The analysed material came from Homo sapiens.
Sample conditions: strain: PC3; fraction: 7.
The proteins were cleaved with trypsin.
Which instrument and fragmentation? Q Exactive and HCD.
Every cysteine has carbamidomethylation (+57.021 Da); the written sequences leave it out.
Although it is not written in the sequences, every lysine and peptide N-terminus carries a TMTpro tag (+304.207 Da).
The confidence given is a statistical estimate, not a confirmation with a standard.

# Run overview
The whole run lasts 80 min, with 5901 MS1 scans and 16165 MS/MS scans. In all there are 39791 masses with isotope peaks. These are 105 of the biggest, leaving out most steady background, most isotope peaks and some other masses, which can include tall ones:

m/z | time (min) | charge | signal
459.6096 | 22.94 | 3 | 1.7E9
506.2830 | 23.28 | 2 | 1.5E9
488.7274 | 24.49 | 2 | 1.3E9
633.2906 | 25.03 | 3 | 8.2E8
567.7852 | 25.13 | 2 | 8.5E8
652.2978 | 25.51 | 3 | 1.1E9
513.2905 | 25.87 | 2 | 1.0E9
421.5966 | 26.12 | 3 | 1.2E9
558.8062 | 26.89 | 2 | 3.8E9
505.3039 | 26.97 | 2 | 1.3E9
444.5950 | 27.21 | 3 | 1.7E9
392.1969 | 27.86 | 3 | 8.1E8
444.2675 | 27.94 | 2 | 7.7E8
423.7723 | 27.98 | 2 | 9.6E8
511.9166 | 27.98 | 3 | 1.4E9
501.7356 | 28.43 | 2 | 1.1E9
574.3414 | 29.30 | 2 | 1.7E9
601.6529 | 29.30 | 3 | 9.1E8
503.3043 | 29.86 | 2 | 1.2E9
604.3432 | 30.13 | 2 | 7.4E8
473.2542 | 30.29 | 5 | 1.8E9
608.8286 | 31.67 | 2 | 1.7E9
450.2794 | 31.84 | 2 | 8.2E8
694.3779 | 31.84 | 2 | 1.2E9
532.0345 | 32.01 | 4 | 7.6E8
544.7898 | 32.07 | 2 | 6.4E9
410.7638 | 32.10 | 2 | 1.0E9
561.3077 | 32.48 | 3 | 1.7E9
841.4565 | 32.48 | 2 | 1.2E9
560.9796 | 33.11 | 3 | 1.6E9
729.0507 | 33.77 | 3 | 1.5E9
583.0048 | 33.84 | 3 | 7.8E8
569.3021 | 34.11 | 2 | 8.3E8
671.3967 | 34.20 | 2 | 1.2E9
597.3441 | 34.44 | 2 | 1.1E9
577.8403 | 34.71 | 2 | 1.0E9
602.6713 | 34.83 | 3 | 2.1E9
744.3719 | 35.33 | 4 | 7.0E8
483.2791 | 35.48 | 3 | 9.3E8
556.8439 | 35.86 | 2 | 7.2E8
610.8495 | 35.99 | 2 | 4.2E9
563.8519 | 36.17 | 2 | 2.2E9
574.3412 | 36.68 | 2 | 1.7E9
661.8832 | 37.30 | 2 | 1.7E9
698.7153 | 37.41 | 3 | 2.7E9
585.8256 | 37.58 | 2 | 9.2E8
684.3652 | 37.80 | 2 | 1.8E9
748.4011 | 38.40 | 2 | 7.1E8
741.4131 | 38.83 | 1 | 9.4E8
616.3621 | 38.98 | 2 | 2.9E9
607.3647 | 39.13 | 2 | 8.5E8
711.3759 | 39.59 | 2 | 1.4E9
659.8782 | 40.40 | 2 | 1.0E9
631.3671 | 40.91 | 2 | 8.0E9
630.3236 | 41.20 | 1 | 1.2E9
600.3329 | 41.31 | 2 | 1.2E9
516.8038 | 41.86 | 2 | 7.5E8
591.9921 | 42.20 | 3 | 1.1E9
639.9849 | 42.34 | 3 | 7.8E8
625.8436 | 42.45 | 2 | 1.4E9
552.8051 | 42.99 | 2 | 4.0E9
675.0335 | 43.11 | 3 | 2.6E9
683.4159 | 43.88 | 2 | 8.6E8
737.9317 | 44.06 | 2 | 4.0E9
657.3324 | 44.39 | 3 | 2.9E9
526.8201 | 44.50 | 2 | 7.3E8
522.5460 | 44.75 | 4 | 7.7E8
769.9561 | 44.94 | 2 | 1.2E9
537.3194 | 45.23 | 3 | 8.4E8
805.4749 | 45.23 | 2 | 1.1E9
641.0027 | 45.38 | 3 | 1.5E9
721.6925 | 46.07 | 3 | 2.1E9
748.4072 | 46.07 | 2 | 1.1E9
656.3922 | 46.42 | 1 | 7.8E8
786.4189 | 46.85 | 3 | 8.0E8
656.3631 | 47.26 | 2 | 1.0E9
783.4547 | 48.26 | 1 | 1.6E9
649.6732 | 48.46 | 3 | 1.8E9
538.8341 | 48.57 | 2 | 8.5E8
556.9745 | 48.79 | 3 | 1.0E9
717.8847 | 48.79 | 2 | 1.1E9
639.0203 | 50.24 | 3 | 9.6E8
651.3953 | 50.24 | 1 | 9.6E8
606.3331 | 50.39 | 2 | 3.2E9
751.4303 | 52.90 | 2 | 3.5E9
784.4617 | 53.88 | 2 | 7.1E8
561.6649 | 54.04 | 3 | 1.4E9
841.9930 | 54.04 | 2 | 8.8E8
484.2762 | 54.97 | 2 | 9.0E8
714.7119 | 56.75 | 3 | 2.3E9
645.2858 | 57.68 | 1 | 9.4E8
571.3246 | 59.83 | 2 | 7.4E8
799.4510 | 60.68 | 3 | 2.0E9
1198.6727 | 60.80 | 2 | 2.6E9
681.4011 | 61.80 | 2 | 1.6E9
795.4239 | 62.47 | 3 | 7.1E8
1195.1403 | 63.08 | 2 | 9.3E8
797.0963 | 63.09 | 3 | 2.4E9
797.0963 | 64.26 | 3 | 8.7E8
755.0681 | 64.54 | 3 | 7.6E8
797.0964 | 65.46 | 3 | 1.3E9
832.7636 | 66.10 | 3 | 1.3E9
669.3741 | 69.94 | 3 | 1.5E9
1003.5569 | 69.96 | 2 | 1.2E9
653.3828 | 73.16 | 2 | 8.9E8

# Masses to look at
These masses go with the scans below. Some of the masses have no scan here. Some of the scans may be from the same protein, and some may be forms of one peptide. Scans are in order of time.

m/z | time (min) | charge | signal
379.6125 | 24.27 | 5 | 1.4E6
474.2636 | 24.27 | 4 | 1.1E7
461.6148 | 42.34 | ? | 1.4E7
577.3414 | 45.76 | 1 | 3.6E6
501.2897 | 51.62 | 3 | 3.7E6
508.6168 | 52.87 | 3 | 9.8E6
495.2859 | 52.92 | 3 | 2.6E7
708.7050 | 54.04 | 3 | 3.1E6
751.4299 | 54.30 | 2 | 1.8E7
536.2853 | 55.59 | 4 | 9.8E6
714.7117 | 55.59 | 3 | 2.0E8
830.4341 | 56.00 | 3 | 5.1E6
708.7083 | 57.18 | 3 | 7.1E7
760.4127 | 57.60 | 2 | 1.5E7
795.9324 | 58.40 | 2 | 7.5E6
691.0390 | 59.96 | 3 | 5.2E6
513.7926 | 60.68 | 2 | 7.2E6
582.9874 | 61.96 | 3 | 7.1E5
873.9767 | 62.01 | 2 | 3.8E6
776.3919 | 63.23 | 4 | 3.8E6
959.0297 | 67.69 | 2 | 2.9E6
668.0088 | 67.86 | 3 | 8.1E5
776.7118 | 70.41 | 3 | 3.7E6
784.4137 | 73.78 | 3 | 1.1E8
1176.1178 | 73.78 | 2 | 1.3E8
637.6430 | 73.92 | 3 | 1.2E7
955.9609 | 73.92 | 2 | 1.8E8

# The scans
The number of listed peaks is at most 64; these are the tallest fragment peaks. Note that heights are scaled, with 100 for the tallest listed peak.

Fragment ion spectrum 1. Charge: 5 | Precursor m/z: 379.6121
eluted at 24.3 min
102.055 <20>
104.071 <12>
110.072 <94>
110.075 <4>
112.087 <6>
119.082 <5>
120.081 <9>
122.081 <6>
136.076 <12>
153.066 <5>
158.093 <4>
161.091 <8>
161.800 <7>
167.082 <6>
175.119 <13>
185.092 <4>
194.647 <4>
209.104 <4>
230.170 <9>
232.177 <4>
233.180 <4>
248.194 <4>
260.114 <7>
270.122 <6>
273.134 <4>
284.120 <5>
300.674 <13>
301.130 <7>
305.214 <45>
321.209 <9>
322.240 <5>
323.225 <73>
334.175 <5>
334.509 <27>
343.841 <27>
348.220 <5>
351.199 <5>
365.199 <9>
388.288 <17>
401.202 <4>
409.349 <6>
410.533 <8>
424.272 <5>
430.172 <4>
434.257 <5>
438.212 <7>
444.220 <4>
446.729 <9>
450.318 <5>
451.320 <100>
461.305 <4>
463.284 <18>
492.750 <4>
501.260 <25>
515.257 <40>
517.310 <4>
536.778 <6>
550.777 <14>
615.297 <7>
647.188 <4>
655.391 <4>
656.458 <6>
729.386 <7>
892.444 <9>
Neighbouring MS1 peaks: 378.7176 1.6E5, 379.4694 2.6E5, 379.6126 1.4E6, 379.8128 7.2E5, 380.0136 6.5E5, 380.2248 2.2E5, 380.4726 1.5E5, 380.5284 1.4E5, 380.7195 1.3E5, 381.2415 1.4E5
Fragment annotation:
imm E 102.055
imm H 110.072
imm Y 136.076
internal HA 209.104
internal YH-28 273.134
b3^2+ 300.674
internal YH 301.130
intact tag 305.214
b6^3+ 343.841
b4^2+ 365.199
b8^3+ 410.533
internal HEY 430.172
b9^3+ 444.220
b5^2+ 446.729
y1 451.320
b2 463.284
b6^2+ 515.257
b7^2+ 550.777
b8^2+ 615.297
b4 729.386
b5 892.444
Peptide call: GTHEYHAETIK (very strong)

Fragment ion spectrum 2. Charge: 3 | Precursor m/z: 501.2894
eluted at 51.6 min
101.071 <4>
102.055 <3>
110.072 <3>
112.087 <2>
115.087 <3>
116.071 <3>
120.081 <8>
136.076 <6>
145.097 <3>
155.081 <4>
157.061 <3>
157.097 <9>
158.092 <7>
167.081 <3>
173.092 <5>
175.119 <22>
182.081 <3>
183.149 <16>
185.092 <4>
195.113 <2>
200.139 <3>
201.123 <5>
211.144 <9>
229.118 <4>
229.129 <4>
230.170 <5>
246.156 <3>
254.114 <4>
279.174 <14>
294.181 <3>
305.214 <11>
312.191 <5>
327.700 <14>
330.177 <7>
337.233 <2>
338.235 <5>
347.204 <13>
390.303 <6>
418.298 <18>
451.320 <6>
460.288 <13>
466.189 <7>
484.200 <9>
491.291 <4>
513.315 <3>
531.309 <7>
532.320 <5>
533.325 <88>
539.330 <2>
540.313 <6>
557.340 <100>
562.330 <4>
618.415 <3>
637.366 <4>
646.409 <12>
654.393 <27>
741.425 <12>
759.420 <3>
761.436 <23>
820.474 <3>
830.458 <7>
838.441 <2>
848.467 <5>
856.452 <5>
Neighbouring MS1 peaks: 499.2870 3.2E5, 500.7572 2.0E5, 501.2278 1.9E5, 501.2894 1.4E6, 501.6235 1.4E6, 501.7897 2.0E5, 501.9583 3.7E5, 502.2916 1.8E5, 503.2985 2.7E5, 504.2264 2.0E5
Fragment annotation:
imm R-17 112.087
internal TA-28 145.097
internal TA-18 155.081
internal SP-28 157.097
y1-17 158.092
internal SP-18 167.081
internal TA 173.092
y1 175.119
internal PI-28 183.149
internal SP 185.092
internal PP 195.113
internal DI-28 201.123
internal PI 211.144
internal DI 229.118
y2-17 229.129
y2 246.156
y5^2+ 279.174
internal PIT-18 294.181
intact tag 305.214
internal PIT 312.191
y6^2+ 327.700
y3-17 330.177
y3 347.204
a1 390.303
b1 418.298
y4 460.288
b2 533.325
y5-18 539.330
y5-17 540.313
y5 557.340
a3 618.415
y6-17 637.366
b3 646.409
y6 654.393
y7 741.425
b4 761.436
a5 820.474
b5-18 830.458
y8-18 838.441
b5 848.467
y8 856.452
Peptide call: LDIDSPPITAR (very strong)

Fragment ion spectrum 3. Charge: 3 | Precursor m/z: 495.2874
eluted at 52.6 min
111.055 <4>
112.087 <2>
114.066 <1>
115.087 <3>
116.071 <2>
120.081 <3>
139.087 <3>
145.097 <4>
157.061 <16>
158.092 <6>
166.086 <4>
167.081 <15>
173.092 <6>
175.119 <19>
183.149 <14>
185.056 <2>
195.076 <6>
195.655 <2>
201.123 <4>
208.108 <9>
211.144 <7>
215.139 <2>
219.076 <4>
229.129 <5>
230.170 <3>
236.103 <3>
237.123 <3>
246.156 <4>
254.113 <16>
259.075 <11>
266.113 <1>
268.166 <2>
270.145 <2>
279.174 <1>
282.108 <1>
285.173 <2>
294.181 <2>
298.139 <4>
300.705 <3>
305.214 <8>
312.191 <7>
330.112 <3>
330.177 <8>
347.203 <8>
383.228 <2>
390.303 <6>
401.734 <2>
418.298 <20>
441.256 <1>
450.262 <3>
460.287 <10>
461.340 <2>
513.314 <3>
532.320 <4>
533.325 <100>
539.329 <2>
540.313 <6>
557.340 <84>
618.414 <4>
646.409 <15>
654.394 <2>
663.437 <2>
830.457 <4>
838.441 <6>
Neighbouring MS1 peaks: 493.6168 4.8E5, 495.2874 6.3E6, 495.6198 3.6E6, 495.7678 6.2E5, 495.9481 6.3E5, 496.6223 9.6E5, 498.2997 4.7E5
Fragment annotation:
imm R-17 112.087
internal TA-28 145.097
internal D(-18.01)S-28 157.061
y1-17 158.092
internal TA 173.092
y1 175.119
internal PI-28 183.149
internal D(-18.01)S 185.056
internal PI 211.144
internal IT 215.139
y2-17 229.129
y2 246.156
y5^2+ 279.174
internal D(-18.01)SP 282.108
internal PIT-18 294.181
internal ID(-18.01)S 298.139
intact tag 305.214
internal PIT 312.191
y3-17 330.177
y3 347.203
internal PITA 383.228
a1 390.303
b1 418.298
y4 460.287
b2 533.325
y5-18 539.329
y5-17 540.313
y5 557.340
a3 618.414
b3 646.409
y6 654.394
b5 830.457
y8 838.441
Peptide call: LDID(-18.01)SPPITAR (weak); LDIDS(-18.01)PPITAR (weak)
The site of the modification is ambiguous.

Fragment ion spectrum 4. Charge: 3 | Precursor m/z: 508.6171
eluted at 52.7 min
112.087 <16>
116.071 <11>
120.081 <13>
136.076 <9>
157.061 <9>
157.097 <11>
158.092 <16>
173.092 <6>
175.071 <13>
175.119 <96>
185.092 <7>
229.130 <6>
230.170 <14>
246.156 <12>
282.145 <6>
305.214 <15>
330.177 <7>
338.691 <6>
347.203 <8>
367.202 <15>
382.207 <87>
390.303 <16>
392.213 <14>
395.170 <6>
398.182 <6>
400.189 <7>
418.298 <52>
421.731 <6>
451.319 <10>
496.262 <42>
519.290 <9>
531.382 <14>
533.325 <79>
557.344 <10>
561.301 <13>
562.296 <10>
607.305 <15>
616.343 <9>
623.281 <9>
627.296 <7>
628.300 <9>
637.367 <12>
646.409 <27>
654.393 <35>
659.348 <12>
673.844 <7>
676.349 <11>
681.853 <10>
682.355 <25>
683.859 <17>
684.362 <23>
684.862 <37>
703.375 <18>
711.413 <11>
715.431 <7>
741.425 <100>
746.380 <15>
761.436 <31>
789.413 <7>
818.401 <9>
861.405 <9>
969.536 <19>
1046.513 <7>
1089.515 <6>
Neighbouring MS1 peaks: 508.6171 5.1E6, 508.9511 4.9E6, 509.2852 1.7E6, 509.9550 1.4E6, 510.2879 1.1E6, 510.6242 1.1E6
Compared with scan 2, the neutral mass is about 21.98 Da heavier. Recurring here: that scan's b2, b3, y1, y2, y3, y5, y6 and y7.
Fragment annotation:
imm R-17 112.087
internal SP-28 157.097
y1-17 158.092
internal TA 173.092
y1 175.119
internal SP 185.092
y2-17 229.130
y2 246.156
internal SPP 282.145
intact tag 305.214
y3-17 330.177
y3 347.203
a1 390.303
b1 418.298
y9^2+ 496.262
b2 533.325
y5 557.344
y6-17 637.367
b3 646.409
y6 654.393
y7 741.425
y8-17 861.405
y10-17 1089.515
Peptide call: LDIDSPPITAR + a sodium ion in place of a proton (+21.982 Da) (site open) (strong)

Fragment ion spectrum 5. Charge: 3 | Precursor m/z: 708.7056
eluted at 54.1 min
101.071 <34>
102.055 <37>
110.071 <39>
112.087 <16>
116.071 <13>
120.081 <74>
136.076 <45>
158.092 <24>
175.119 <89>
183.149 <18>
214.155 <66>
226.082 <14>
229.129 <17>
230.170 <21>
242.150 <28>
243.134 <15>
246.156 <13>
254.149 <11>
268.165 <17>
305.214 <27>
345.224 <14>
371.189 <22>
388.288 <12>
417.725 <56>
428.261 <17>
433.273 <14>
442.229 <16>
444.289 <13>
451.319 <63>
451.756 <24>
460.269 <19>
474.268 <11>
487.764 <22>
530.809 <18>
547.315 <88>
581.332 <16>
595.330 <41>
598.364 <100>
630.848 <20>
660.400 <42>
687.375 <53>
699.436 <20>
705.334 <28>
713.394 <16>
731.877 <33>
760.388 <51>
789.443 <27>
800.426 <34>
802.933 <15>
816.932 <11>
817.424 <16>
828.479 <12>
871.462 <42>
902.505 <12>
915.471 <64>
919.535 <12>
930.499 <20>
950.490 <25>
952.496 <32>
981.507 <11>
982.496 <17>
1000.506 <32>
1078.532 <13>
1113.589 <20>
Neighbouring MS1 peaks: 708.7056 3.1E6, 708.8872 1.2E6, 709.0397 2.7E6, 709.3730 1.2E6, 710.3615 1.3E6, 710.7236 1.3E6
Fragment annotation:
imm E 102.055
imm R-17 112.087
imm F 120.081
y1-17 158.092
y1 175.119
y2-17 229.129
y2 246.156
intact tag 305.214
y3 345.224
b4^2+ 417.725
y4-64 428.261
b5^2+ 474.268
b6^2+ 530.809
b7^2+ 595.330
y6-64 598.364
b8^2+ 630.848
p-64^3+ 687.375
y7-64 713.394
b10^2+ 731.877
b11^2+ 760.388
y8-64 800.426
b12^2+ 816.932
y9-64 871.462
b5-17 930.499
y10-64 1000.506
y11-64 1113.589
Peptide call: RFD(-18.01)EILEASDGIM(+15.99)VAR (moderate); RFDE(-18.01)ILEASDGIM(+15.99)VAR (very weak)
The site of the modification is ambiguous.

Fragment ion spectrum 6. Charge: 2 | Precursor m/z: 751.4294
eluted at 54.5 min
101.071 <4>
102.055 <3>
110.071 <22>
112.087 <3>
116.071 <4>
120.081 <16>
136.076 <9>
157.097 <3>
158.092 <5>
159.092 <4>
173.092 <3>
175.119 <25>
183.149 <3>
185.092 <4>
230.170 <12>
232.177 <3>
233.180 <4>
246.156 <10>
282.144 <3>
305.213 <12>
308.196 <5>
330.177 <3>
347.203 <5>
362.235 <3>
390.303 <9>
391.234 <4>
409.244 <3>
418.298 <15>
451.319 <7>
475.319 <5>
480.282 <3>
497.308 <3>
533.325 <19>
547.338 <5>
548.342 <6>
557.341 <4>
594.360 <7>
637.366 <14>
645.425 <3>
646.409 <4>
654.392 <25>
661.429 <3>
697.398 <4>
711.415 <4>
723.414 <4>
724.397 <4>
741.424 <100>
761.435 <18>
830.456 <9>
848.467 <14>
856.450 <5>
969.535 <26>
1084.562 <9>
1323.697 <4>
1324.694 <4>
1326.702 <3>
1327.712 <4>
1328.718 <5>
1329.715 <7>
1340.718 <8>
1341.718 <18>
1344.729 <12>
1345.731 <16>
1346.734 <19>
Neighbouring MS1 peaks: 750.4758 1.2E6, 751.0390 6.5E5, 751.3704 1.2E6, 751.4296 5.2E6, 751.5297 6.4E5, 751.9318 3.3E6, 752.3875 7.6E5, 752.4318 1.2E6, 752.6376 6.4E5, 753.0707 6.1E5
The same neutral mass as scan 2, in a different charge state, but 3 min later. Recurring here: that scan's b5, y1, y2, y3, y5, y6, y7 and y8.
Fragment annotation:
imm R-17 112.087
internal SP-28 157.097
y1-17 158.092
internal TA 173.092
y1 175.119
internal SP 185.092
y2 246.156
internal SPP 282.144
intact tag 305.213
internal PPI 308.196
y3-17 330.177
y3 347.203
a1 390.303
internal PPIT 409.244
b1 418.298
internal PPITA 480.282
b2 533.325
y5 557.341
y6-17 637.366
b3 646.409
y6 654.392
y7-18 723.414
y7-17 724.397
y7 741.424
b4 761.435
b5-18 830.456
b5 848.467
y8 856.450
y9 969.535
y10 1084.562
Peptide call: LDIDSPPITAR (very strong)

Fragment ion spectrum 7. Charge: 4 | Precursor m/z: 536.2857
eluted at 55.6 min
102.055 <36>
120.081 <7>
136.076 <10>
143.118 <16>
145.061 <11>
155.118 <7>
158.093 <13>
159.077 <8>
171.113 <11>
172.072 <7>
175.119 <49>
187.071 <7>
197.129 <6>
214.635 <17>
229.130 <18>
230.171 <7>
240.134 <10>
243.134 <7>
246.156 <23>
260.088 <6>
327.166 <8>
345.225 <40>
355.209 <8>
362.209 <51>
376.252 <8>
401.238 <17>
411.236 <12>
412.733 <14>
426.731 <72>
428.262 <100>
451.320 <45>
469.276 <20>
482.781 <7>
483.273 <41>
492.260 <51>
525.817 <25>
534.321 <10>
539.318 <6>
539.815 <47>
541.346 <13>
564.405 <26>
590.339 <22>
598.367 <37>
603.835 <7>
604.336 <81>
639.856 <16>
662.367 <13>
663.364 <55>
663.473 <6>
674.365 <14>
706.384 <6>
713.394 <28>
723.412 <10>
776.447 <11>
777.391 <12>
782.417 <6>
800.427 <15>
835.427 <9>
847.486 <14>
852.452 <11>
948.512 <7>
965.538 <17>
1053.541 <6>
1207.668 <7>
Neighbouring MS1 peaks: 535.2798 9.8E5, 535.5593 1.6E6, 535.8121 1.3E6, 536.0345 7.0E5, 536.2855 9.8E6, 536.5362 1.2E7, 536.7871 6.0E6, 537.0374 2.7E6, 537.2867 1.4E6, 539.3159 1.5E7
Fragment annotation:
imm E 102.055
imm F 120.081
internal GI-28 143.118
y1-17 158.093
internal AS 159.077
internal GI 171.113
y1 175.119
y2-17 229.130
internal EI 243.134
y2 246.156
internal SDG 260.088
y3 345.225
b3^2+ 362.209
b4^2+ 426.731
y4-64 428.262
b5^2+ 483.273
y4 492.260
b6^2+ 539.815
y5-64 541.346
y6-64 598.367
b7^2+ 604.336
b8^2+ 639.856
y6 662.367
b9-18^2+ 674.365
b3-17 706.384
y7-64 713.394
b3 723.412
y7 777.391
y8-64 800.427
b4-17 835.427
b4 852.452
b5-17 948.512
b5 965.538
b7 1207.668
Peptide call: RFDEILEASDGIM(+15.99)VAR (very strong)

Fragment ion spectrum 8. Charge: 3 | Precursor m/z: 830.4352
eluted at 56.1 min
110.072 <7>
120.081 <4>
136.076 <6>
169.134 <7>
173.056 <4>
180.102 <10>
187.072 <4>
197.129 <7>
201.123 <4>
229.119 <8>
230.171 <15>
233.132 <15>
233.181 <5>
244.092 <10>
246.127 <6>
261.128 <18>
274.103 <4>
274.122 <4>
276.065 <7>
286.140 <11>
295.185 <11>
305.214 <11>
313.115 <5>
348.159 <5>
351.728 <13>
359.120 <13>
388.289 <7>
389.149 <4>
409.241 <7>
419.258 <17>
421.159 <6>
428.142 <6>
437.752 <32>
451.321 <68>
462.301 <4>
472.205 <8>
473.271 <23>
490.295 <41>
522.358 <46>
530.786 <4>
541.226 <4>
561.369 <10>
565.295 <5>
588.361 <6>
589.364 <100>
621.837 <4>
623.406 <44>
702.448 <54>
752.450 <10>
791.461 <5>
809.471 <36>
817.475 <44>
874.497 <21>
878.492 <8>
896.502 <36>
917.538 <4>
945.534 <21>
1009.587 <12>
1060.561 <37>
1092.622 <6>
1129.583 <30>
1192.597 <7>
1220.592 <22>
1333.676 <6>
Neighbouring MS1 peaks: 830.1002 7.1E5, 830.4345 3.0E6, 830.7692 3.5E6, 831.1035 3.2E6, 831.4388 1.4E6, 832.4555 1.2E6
Fragment annotation:
internal DG 173.056
internal AD 187.072
internal LS 201.123
internal LD 229.119
internal IM(+15.99)-28 233.132
internal DGA 244.092
internal CI-28 246.127
internal IM(+15.99) 261.128
internal SGE 274.103
internal CI 274.122
internal DC 276.065
internal LDG 286.140
intact tag 305.214
internal M(+15.99)LS 348.159
internal DGAD 359.120
internal DCI 389.149
b1 419.258
internal CIM(+15.99) 421.159
y1 451.321
a2 462.301
b2-17 473.271
b2 490.295
y2 522.358
a3 561.369
b3 589.364
y3 623.406
b4 702.448
y4 752.450
y5-18 791.461
y5 809.471
b5 817.475
b6 874.497
y6-18 878.492
y6 896.502
a7 917.538
b7 945.534
y7 1009.587
b8 1060.561
y8-64 1092.622
a9 1192.597
b9 1220.592
b10 1333.676
Peptide call: NAVLDGADCIM(+15.99)LSGETAK (very strong)

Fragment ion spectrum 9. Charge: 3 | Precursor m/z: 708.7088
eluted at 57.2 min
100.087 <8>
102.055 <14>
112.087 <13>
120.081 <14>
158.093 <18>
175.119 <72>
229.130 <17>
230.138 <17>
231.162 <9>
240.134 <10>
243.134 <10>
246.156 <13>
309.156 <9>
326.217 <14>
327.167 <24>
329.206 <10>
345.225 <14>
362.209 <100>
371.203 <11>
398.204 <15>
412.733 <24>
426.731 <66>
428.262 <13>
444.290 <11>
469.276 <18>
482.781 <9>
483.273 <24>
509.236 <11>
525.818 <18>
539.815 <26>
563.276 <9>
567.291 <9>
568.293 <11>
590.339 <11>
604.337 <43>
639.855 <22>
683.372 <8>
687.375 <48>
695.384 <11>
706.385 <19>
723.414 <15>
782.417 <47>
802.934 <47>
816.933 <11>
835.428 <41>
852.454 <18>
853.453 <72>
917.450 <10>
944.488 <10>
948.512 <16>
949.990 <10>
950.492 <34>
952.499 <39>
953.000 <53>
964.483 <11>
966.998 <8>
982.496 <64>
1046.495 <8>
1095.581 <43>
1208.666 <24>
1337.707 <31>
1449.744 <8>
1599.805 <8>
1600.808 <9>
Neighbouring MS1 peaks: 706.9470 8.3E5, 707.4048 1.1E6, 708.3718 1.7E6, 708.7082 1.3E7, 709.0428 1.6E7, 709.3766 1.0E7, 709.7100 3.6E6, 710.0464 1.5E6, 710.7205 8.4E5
Relative to scan 7, the neutral mass is about 18.01 Da lighter. The peaks in common include that scan's b4^2+, b5^2+, b6^2+, b7^2+, b8^2+, y1, y2 and y3.
Fragment annotation:
imm E 102.055
imm R-17 112.087
imm F 120.081
y1-17 158.093
y1 175.119
y2-17 229.130
b1^2+ 231.162
internal EI 243.134
y2 246.156
y3 345.225
b3^2+ 362.209
b4^2+ 426.731
y4-64 428.262
b5^2+ 483.273
b6^2+ 539.815
b7^2+ 604.337
b8^2+ 639.855
b9^2+ 683.372
p-64^3+ 687.375
y7-64 695.384
b3-17 706.385
b3 723.414
y8-64 782.417
b12^2+ 816.933
b4-17 835.428
b4 852.454
y9-64 853.453
y9 917.450
b5-17 948.512
b15-17^2+ 966.998
y10-64 982.496
y10 1046.495
y11-64 1095.581
y12-64 1208.666
y13-64 1337.707
y15-64 1599.805
y15-64 isotope 1600.808
Peptide call: RFDEILEASD(-18.01)GIM(+15.99)VAR (moderate); RFDEILEAS(-18.01)DGIM(+15.99)VAR (very weak)
The site of the modification is ambiguous.

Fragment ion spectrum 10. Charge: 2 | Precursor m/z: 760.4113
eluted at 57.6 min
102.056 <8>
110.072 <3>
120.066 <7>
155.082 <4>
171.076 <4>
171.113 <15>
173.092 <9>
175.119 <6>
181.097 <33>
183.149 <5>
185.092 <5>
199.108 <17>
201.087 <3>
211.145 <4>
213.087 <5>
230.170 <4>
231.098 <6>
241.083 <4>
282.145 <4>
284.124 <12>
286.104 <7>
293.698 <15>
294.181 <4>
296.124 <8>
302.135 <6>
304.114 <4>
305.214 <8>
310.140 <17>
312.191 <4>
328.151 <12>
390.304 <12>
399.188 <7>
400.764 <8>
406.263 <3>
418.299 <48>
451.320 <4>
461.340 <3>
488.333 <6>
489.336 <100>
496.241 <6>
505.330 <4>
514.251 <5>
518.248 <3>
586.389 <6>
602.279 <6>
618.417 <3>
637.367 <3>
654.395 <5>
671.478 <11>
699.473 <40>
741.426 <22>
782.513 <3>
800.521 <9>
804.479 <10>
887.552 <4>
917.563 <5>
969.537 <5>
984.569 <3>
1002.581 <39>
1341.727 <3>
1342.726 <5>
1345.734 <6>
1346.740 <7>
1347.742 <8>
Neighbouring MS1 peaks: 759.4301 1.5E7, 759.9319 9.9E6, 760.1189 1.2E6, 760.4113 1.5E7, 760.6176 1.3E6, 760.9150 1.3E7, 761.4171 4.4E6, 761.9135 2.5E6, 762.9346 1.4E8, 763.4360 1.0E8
Fragment annotation:
y1-18 102.056
y1 120.066
internal PT-28 171.113
y2-18 173.092
internal PT-18 181.097
internal PI-28 183.149
internal DP-28 185.092
internal PT 199.108
internal EA 201.087
internal PI 211.145
internal DP 213.087
internal TE 231.098
internal TSD-18 286.104
internal PIT-18 294.181
y3-18 302.135
internal TSD 304.114
intact tag 305.214
internal PTE-18 310.140
internal PIT 312.191
internal PTE 328.151
a1 390.304
internal PTEA 399.188
b1 418.299
a2 461.340
b2 489.336
internal PITSD 514.251
y5 518.248
b3 586.389
a4 671.478
b4 699.473
b5-18 782.513
b5 800.521
b6 887.552
b7-18 984.569
b7 1002.581
Peptide call: LAPITSDPTEAT (very strong)

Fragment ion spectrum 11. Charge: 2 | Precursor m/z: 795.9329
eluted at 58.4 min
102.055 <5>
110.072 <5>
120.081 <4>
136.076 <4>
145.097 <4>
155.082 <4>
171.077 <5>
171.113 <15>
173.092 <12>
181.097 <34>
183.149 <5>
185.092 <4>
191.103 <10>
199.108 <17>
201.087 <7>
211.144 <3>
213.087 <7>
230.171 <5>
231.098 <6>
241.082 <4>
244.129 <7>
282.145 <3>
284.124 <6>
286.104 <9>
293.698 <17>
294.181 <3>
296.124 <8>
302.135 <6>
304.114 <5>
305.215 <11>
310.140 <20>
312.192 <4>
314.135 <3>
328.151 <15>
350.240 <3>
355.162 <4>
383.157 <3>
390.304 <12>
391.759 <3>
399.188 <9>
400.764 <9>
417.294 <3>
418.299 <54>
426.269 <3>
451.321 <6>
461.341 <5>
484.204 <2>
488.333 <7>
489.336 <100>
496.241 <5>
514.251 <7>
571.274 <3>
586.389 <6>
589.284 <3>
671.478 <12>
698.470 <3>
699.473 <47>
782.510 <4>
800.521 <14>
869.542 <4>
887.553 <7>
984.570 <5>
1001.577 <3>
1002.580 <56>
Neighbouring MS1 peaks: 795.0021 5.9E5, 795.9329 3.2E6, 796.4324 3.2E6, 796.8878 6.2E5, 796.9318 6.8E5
Compared with scan 10, this peptide measures about 71.04 Da heavier. Shared peaks include that scan's b1, b2, b3, b4, b5, b6 and b7. Moved by the same mass: scan 10's y1 to 191.103 (y2 here), y5 to 589.284 (y6 here).
Fragment annotation:
imm E 102.055
internal PT-28 171.113
y2-18 173.092
internal PT-18 181.097
internal PI-28 183.149
internal DP-28 185.092
y2 191.103
internal PT 199.108
internal EA 201.087
internal PI 211.144
internal DP 213.087
internal TE 231.098
y3-18 244.129
internal TEA-18 284.124
internal TSD-18 286.104
internal PIT-18 294.181
internal DPT-18 296.124
internal TEA 302.135
internal TSD 304.114
intact tag 305.215
internal PTE-18 310.140
internal PIT 312.192
internal DPT 314.135
internal PTE 328.151
a1 390.304
internal PTEA 399.188
b1 418.299
a2 461.341
b2 489.336
internal PITSD 514.251
y6-18 571.274
b3 586.389
y6 589.284
a4 671.478
b4 699.473
b5-18 782.510
b5 800.521
b6-18 869.542
b6 887.553
b7-18 984.570
b7 1002.580
Peptide call: LAPITSDPTEATA (very strong)

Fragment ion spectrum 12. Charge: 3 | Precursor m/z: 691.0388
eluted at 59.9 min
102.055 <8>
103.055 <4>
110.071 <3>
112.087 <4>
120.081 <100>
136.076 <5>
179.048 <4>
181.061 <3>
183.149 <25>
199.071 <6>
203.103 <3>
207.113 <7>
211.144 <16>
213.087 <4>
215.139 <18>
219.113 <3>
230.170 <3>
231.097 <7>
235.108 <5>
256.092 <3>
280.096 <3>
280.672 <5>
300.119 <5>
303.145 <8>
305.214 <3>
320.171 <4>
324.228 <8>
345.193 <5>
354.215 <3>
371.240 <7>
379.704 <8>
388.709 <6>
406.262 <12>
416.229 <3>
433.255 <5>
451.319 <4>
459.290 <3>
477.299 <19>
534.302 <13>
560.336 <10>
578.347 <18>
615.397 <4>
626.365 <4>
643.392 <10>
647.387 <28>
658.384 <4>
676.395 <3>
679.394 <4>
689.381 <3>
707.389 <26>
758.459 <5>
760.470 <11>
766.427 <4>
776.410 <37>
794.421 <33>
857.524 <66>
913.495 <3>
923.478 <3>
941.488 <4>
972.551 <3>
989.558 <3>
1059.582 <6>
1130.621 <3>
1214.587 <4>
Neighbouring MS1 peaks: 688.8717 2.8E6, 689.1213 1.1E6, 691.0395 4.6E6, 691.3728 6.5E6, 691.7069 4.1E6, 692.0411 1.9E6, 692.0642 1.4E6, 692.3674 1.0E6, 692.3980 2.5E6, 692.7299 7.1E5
Fragment annotation:
imm E 102.055
imm R-17 112.087
imm F 120.081
imm Y 136.076
internal PI-28 183.149
internal TE-28 203.103
internal SF-28 207.113
internal PI 211.144
internal DP 213.087
y2 215.139
internal FA 219.113
internal TE 231.097
internal SF 235.108
internal SDP 300.119
intact tag 305.214
internal YR 320.171
internal PIL 324.228
y3-17 354.215
y3 371.240
b1 406.262
internal LYR 433.255
b2-18 459.290
b2 477.299
y4 534.302
b3-18 560.336
b3 578.347
internal PILYR 643.392
y5 647.387
a4 679.394
b4-18 689.381
b4 707.389
y6 760.470
a5 766.427
b5-18 776.410
b5 794.421
y7 857.524
a6 913.495
b6-18 923.478
b6 941.488
y8 972.551
y9 1059.582
y10 1130.621
b9 1214.587
Peptide call: TATESFASDPILYRPV (very strong)

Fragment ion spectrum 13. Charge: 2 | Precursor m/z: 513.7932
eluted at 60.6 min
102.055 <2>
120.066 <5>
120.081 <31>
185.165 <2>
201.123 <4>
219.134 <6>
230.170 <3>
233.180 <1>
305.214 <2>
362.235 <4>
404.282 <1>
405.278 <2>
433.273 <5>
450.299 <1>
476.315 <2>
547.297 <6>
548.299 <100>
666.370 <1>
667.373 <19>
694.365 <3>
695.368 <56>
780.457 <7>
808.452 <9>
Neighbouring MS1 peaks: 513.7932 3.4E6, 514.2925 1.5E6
Fragment annotation:
y1-18 102.055
y1 120.066
imm F 120.081
y2-18 201.123
y2 219.134
intact tag 305.214
b1 362.235
a2 405.278
b2 433.273
b3 548.299
a4 667.373
b4 695.368
a5 780.457
b5 808.452
Peptide call: GADFLVT (very strong)

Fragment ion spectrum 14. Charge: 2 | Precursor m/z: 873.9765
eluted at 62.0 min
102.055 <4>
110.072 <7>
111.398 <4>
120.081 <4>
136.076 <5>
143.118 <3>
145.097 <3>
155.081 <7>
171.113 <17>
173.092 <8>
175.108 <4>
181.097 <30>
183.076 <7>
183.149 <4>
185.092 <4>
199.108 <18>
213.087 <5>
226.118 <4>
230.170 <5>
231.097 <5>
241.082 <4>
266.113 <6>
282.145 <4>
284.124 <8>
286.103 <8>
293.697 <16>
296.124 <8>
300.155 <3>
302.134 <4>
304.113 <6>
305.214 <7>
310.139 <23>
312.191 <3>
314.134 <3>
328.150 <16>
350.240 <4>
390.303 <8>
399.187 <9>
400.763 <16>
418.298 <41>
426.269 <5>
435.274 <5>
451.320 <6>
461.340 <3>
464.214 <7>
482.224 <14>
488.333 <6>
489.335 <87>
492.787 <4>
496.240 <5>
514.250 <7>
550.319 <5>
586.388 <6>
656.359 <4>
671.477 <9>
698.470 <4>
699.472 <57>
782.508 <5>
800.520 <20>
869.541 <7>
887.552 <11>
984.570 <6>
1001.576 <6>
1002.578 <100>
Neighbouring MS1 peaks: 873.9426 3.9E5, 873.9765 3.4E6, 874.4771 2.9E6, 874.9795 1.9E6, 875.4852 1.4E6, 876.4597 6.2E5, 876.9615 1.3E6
Relative to scan 11, this peptide measures about 156.09 Da heavier. Shared peaks include scan 11's b1, b2, b3, b4, b5, b6 and b7.
Fragment annotation:
imm E 102.055
internal AV-28 143.118
internal AT-28 145.097
internal AT-18 155.081
internal AV 171.113
internal AT 173.092
y2 175.108
internal PT-18 181.097
internal DP-28 185.092
internal PT 199.108
internal DP 213.087
internal TE 231.097
internal TEA-18 284.124
internal TSD-18 286.103
internal DPT-18 296.124
internal TEA 302.134
internal TSD 304.113
intact tag 305.214
internal PTE-18 310.139
internal PIT 312.191
internal DPT 314.134
internal PTE 328.150
a1 390.303
internal PTEA 399.187
b1 418.298
a2 461.340
b2 489.335
internal PITSD 514.250
b3 586.388
a4 671.477
b4 699.472
b5-18 782.508
b5 800.520
b6-18 869.541
b6 887.552
b7-18 984.570
b7 1002.578
Peptide call: LAPITSDPTEATAVG (very strong)

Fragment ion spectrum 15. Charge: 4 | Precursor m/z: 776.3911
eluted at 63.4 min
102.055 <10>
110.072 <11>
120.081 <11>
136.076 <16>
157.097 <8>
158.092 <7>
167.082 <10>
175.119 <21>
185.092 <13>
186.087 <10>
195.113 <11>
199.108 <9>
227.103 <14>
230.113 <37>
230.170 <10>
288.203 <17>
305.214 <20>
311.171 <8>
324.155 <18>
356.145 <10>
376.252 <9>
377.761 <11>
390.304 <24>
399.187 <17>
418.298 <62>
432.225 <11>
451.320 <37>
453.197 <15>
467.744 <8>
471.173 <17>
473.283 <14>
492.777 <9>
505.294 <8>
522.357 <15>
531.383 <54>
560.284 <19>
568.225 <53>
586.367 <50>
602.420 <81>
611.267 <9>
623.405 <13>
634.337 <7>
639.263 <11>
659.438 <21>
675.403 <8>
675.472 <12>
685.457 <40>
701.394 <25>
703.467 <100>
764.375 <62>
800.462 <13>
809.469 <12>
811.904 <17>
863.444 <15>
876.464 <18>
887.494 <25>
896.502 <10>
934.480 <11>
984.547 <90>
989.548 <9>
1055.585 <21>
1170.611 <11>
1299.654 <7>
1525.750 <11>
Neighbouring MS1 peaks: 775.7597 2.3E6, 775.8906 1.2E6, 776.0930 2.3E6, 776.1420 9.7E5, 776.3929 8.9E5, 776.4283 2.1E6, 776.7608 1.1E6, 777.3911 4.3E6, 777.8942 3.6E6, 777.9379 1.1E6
Against scan 8, this peptide measures about 613.25 Da heavier. Recurring here: scan 8's y1, y2, y3, y5 and y6.
Fragment annotation:
imm E 102.055
intact tag 305.214
b1 376.252
y1 451.320
b2 505.294
y2 522.357
y3 623.405
b5 764.375
y5 809.469
b6 863.444
y6 896.502
b7 934.480
Peptide call: AEGSDVANAVLDGADCIMLSGETAK (strong)

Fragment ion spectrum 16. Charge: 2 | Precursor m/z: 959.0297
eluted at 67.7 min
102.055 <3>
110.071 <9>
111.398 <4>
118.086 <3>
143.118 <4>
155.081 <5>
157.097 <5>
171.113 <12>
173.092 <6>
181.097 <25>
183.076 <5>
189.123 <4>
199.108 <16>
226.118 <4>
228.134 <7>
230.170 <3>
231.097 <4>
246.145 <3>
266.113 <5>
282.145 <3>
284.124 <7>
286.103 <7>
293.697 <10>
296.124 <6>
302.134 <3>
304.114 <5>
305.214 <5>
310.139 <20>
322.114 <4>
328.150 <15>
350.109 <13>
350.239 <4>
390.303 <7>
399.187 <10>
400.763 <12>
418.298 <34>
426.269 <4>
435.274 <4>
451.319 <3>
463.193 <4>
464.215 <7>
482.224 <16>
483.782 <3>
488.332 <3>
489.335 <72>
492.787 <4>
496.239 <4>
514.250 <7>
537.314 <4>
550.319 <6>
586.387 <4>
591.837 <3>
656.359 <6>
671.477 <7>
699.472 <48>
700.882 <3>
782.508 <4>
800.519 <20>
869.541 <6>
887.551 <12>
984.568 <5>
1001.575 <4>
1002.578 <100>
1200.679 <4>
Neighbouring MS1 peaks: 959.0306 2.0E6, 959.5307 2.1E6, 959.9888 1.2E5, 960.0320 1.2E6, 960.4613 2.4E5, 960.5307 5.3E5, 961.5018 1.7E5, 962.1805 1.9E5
Compared with scan 14, the neutral mass is about 170.11 Da heavier. Shared peaks include scan 14's b1, b2, b3, b4, b5, b6 and b7.
Fragment annotation:
imm E 102.055
y1 118.086
internal AT-18 155.081
internal VG 157.097
y2-18 171.113
internal AT 173.092
internal PT-18 181.097
y2 189.123
internal PT 199.108
y3-18 228.134
internal TE 231.097
y3 246.145
internal TEA-18 284.124
internal TSD-18 286.103
internal TEA 302.134
internal TSD 304.114
intact tag 305.214
internal PTE-18 310.139
internal PTE 328.150
a1 390.303
internal PTEA 399.187
b1 418.298
b2 489.335
internal PITSD 514.250
b3 586.387
a4 671.477
b4 699.472
b5-18 782.508
b5 800.519
b6-18 869.541
b6 887.551
b7-18 984.568
b7 1002.578
b9 1200.679
Peptide call: LAPITSDPTEATAVGAV (very strong)

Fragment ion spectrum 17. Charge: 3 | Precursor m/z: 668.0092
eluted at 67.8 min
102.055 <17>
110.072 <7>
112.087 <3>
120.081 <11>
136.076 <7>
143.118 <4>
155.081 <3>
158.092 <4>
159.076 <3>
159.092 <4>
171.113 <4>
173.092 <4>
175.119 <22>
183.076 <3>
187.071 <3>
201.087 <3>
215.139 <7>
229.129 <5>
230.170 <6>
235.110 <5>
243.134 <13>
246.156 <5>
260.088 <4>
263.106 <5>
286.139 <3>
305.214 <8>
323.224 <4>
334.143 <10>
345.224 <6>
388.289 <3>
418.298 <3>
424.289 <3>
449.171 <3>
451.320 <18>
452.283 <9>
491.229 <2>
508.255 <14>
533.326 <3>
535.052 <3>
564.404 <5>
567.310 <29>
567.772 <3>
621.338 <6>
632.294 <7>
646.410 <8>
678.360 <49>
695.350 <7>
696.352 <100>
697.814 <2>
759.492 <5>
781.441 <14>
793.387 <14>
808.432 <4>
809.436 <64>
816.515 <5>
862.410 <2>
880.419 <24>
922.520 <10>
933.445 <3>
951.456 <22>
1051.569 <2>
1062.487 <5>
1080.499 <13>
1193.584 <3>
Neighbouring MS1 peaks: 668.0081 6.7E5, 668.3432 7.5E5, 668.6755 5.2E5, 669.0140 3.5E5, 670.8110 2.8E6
Relative to scan 7, this peptide measures about 140.11 Da lighter. Recurring here: scan 7's y1, y2 and y3.
Fragment annotation:
imm E 102.055
imm R-17 112.087
imm F 120.081
internal GI-28 143.118
y1-17 158.092
internal AS 159.076
internal GI 171.113
internal EA-28 173.092
y1 175.119
internal EA-18 183.076
internal EA 201.087
internal EI-28 215.139
y2-17 229.129
internal M(+31.99)V-28 235.110
internal EI 243.134
y2 246.156
internal SDG 260.088
internal M(+31.99)V 263.106
internal DGI 286.139
intact tag 305.214
internal GIM(+31.99) 334.143
y3 345.224
a1 424.289
internal DGIM(+31.99) 449.171
b1 452.283
y4-17 491.229
y4 508.255
b2 567.310
y5 621.338
y6 678.360
b3 696.352
a4 781.441
y7 793.387
b4 809.436
y8-18 862.410
y8 880.419
b5 922.520
y9-18 933.445
y9 951.456
b6 1051.569
y10-18 1062.487
y10 1080.499
y11 1193.584
Peptide call: FDEILEASDGIM(+31.99)VAR (strong)

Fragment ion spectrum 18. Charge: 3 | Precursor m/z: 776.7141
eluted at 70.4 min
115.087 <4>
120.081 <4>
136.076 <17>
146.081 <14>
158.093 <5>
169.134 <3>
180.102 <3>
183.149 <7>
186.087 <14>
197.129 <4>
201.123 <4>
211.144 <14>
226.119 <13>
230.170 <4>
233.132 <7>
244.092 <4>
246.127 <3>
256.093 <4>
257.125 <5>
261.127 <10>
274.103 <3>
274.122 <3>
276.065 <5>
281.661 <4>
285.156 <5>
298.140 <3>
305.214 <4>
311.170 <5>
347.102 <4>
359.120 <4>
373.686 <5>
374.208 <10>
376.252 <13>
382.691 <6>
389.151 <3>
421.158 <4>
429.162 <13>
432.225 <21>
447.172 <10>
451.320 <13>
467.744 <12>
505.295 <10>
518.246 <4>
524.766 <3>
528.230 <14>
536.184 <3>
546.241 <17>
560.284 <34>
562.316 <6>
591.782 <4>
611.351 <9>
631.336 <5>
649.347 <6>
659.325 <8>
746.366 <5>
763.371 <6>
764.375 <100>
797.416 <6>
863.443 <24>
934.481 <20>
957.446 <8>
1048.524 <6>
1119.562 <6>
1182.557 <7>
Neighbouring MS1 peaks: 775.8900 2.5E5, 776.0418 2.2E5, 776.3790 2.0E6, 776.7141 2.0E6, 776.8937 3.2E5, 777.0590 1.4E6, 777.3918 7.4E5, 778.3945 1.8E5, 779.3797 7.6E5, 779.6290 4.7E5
Against scan 15, this peptide measures about 774.41 Da lighter. Recurring here: scan 15's b1, b2, b5, b6 and b7.
Fragment annotation:
y2-18 201.123
internal DGA 244.092
internal EGS-18 256.093
internal ANA 257.125
internal EGS 274.103
internal VAN 285.156
intact tag 305.214
internal ADC 347.102
internal DGAD 359.120
internal IM(+15.99)L 374.208
b1 376.252
internal DCI 389.151
internal CIM(+15.99) 421.158
b2 505.295
internal DCIM(+15.99) 536.184
b3 562.316
b4-18 631.336
b4 649.347
b5-18 746.366
b5 764.375
b6 863.443
b7 934.481
b8 1048.524
b9 1119.562
Peptide call: AEGSDVANAVLDGADCIM(+15.99)LS (strong)

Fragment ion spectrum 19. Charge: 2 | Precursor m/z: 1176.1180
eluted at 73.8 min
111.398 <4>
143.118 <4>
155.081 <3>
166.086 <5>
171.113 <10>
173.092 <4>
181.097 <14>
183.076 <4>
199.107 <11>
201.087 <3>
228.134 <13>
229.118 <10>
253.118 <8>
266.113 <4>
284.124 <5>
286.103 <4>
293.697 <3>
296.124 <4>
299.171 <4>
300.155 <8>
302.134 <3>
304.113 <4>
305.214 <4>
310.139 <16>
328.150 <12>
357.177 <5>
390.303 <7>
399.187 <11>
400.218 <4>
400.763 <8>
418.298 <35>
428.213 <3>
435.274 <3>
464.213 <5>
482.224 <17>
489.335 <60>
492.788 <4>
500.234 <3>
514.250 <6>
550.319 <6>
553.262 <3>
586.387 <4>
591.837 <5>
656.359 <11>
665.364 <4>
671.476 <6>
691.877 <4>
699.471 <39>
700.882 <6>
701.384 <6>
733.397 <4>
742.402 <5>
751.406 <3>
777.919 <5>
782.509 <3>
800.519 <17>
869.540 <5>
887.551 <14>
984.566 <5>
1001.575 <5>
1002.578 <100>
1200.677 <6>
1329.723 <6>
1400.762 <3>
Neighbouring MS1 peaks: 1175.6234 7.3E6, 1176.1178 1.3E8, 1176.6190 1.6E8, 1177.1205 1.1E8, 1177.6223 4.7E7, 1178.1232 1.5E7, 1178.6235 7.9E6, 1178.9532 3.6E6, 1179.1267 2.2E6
Compared with scan 16, this peptide measures about 434.18 Da heavier. Recurring here: that scan's b1, b2, b3, b4, b5, b6, b7 and b9.
Fragment annotation:
internal AV-28 143.118
internal AT-18 155.081
y1 166.086
internal AV 171.113
internal AT 173.092
internal PT-18 181.097
internal EA-18 183.076
internal PT 199.107
internal EA 201.087
internal AVG 228.134
internal VE 229.118
y2 253.118
internal TEA-18 284.124
internal TSD-18 286.103
internal AVGA 299.171
internal AVE 300.155
internal TEA 302.134
internal TSD 304.113
intact tag 305.214
internal PTE-18 310.139
internal PTE 328.150
internal GAVE 357.177
a1 390.303
internal PTEA 399.187
b1 418.298
b2 489.335
internal PTEAT 500.234
internal PITSD 514.250
b3 586.387
a4 671.476
b4 699.471
b5-18 782.509
b5 800.519
b6-18 869.540
b6 887.551
b7-18 984.566
b7 1002.578
b9 1200.677
b10 1329.723
b11 1400.762
Peptide call: LAPITSDPTEATAVGAVEASF (very strong)

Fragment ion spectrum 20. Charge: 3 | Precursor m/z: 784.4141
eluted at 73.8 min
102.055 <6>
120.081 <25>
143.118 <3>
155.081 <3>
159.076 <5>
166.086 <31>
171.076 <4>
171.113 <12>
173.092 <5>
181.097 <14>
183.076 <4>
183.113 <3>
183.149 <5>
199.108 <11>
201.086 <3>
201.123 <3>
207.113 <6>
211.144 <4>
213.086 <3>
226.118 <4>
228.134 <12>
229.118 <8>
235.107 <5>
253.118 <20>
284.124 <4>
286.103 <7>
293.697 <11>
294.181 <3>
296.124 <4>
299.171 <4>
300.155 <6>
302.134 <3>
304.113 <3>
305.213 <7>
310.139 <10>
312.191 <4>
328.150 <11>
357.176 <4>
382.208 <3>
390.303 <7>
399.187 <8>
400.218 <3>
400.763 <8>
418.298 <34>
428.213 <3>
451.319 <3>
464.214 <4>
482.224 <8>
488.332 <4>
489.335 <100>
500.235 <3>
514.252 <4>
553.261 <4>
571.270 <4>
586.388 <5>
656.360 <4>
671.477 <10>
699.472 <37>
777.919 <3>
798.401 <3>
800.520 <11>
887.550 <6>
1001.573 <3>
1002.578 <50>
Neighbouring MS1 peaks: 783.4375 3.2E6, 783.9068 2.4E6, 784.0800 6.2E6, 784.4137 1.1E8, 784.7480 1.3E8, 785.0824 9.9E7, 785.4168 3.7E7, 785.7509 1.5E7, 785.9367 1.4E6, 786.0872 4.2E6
Same neutral mass as scan 19, at another charge and at about the same time. Shared peaks include scan 19's b2, b3, b4, b5, b6, b7, y1 and y2.
Fragment annotation:
imm E 102.055
imm F 120.081
internal AV-28 143.118
internal AT-18 155.081
internal AS 159.076
y1 166.086
internal AV 171.113
internal AT 173.092
internal PT-18 181.097
internal EA-18 183.076
internal PI-28 183.149
internal PT 199.108
internal EA 201.086
internal VE-28 201.123
internal PI 211.144
internal DP 213.086
internal AVG 228.134
internal VE 229.118
y2-18 235.107
y2 253.118
internal TEA-18 284.124
internal TSD-18 286.103
internal PIT-18 294.181
internal AVGA 299.171
internal AVE 300.155
internal TEA 302.134
internal TSD 304.113
intact tag 305.213
internal PTE-18 310.139
internal PIT 312.191
internal PTE 328.150
internal GAVE 357.176
a1 390.303
internal PTEA 399.187
b1 418.298
b2 489.335
internal PTEAT 500.235
internal PITSD 514.252
internal PTEATA 571.270
b3 586.388
a4 671.477
b4 699.472
b5 800.520
b6 887.550
b7 1002.578
Peptide call: LAPITSDPTEATAVGAVEASF (strong)

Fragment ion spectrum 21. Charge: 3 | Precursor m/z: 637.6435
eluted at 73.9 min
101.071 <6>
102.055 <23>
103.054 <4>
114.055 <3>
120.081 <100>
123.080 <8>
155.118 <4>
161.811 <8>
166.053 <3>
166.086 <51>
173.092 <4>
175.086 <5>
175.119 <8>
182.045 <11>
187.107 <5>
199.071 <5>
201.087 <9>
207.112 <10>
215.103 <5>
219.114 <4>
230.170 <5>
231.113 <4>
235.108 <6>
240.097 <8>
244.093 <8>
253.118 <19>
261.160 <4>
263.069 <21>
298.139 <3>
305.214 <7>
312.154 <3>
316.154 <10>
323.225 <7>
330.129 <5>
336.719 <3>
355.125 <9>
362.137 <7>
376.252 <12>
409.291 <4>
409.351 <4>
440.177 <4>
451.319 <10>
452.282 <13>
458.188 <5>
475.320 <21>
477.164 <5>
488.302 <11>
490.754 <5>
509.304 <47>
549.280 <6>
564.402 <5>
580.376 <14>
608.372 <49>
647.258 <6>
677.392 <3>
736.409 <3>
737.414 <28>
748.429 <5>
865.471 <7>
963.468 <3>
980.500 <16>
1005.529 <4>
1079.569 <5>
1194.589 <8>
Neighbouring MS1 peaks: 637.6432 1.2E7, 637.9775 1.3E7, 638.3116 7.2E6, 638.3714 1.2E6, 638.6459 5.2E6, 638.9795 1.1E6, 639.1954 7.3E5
Fragment annotation:
imm Q 101.071
imm E 102.055
imm F 120.081
y1 166.086
internal DV-28 187.107
internal DV 215.103
internal FA 219.114
y2-18 235.108
internal QD 244.093
y2 253.118
internal DM(+15.99) 263.069
intact tag 305.214
internal DVD 330.129
internal VDM(+15.99) 362.137
b1 452.282
internal QDVD 458.188
internal DVDM(+15.99) 477.164
b2 509.304
a3 580.376
b3 608.372
b4 737.414
b5 865.471
b6-17 963.468
b6 980.500
b7 1079.569
b8 1194.589
Peptide call: FGVEQDVDM(+15.99)VFASF (very strong)

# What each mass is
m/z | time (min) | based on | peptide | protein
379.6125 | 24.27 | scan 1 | GTHEYHAETIK | PKM
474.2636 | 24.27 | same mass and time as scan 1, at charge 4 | GTHEYHAETIK | PKM
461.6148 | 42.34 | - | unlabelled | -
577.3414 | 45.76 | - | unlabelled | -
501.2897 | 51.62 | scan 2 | LDIDSPPITAR | PKM
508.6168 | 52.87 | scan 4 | LDIDSPPITAR and a sodium ion in place of a proton (+21.982 Da), position not fixed by the fragments | PKM
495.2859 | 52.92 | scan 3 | LDID(-18.01)SPPITAR (site uncertain) | PKM
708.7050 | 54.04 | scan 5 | RFD(-18.01)EILEASDGIM(+15.99)VAR (site uncertain) | PKM
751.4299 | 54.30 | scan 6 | LDIDSPPITAR | PKM
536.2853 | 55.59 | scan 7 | RFDEILEASDGIM(+15.99)VAR | PKM
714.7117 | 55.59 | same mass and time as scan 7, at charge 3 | RFDEILEASDGIM(+15.99)VAR | PKM
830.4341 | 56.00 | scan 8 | NAVLDGADCIM(+15.99)LSGETAK | PKM (or a close relative)
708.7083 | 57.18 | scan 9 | RFDEILEASD(-18.01)GIM(+15.99)VAR (site uncertain) | PKM
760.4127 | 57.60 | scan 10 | LAPITSDPTEAT | PKM
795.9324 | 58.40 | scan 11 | LAPITSDPTEATA | PKM
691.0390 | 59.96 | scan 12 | TATESFASDPILYRPV | PKM
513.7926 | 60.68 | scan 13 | GADFLVT | PKM
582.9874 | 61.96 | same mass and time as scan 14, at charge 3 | LAPITSDPTEATAVG | PKM
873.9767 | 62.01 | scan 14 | LAPITSDPTEATAVG | PKM
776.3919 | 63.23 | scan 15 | AEGSDVANAVLDGADCIMLSGETAK | PKM
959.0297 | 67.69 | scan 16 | LAPITSDPTEATAVGAV | PKM
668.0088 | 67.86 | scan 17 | FDEILEASDGIM(+31.99)VAR | PKM
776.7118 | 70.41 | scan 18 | AEGSDVANAVLDGADCIM(+15.99)LS | PKM
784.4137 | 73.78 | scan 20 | LAPITSDPTEATAVGAVEASF | PKM
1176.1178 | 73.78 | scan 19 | LAPITSDPTEATAVGAVEASF | PKM
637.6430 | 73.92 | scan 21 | FGVEQDVDM(+15.99)VFASF | PKM
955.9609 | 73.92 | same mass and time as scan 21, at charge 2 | FGVEQDVDM(+15.99)VFASF | PKM

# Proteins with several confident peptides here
- Scans 1, 2, 3, 4, 5, 6, 7, 8, 9, 10, 11, 12, 13, 14, 15, 16, 17, 18, 19, 20 and 21: 15 peptides of Pyruvate kinase PKM (PKM, P14618). These scans cover residues 33-43, 79-89, 93-108, 189-195, 231-244, 279-294, 343-367 and 401-421 of its 531 residues. 1 of the peptides could also come from a close relative.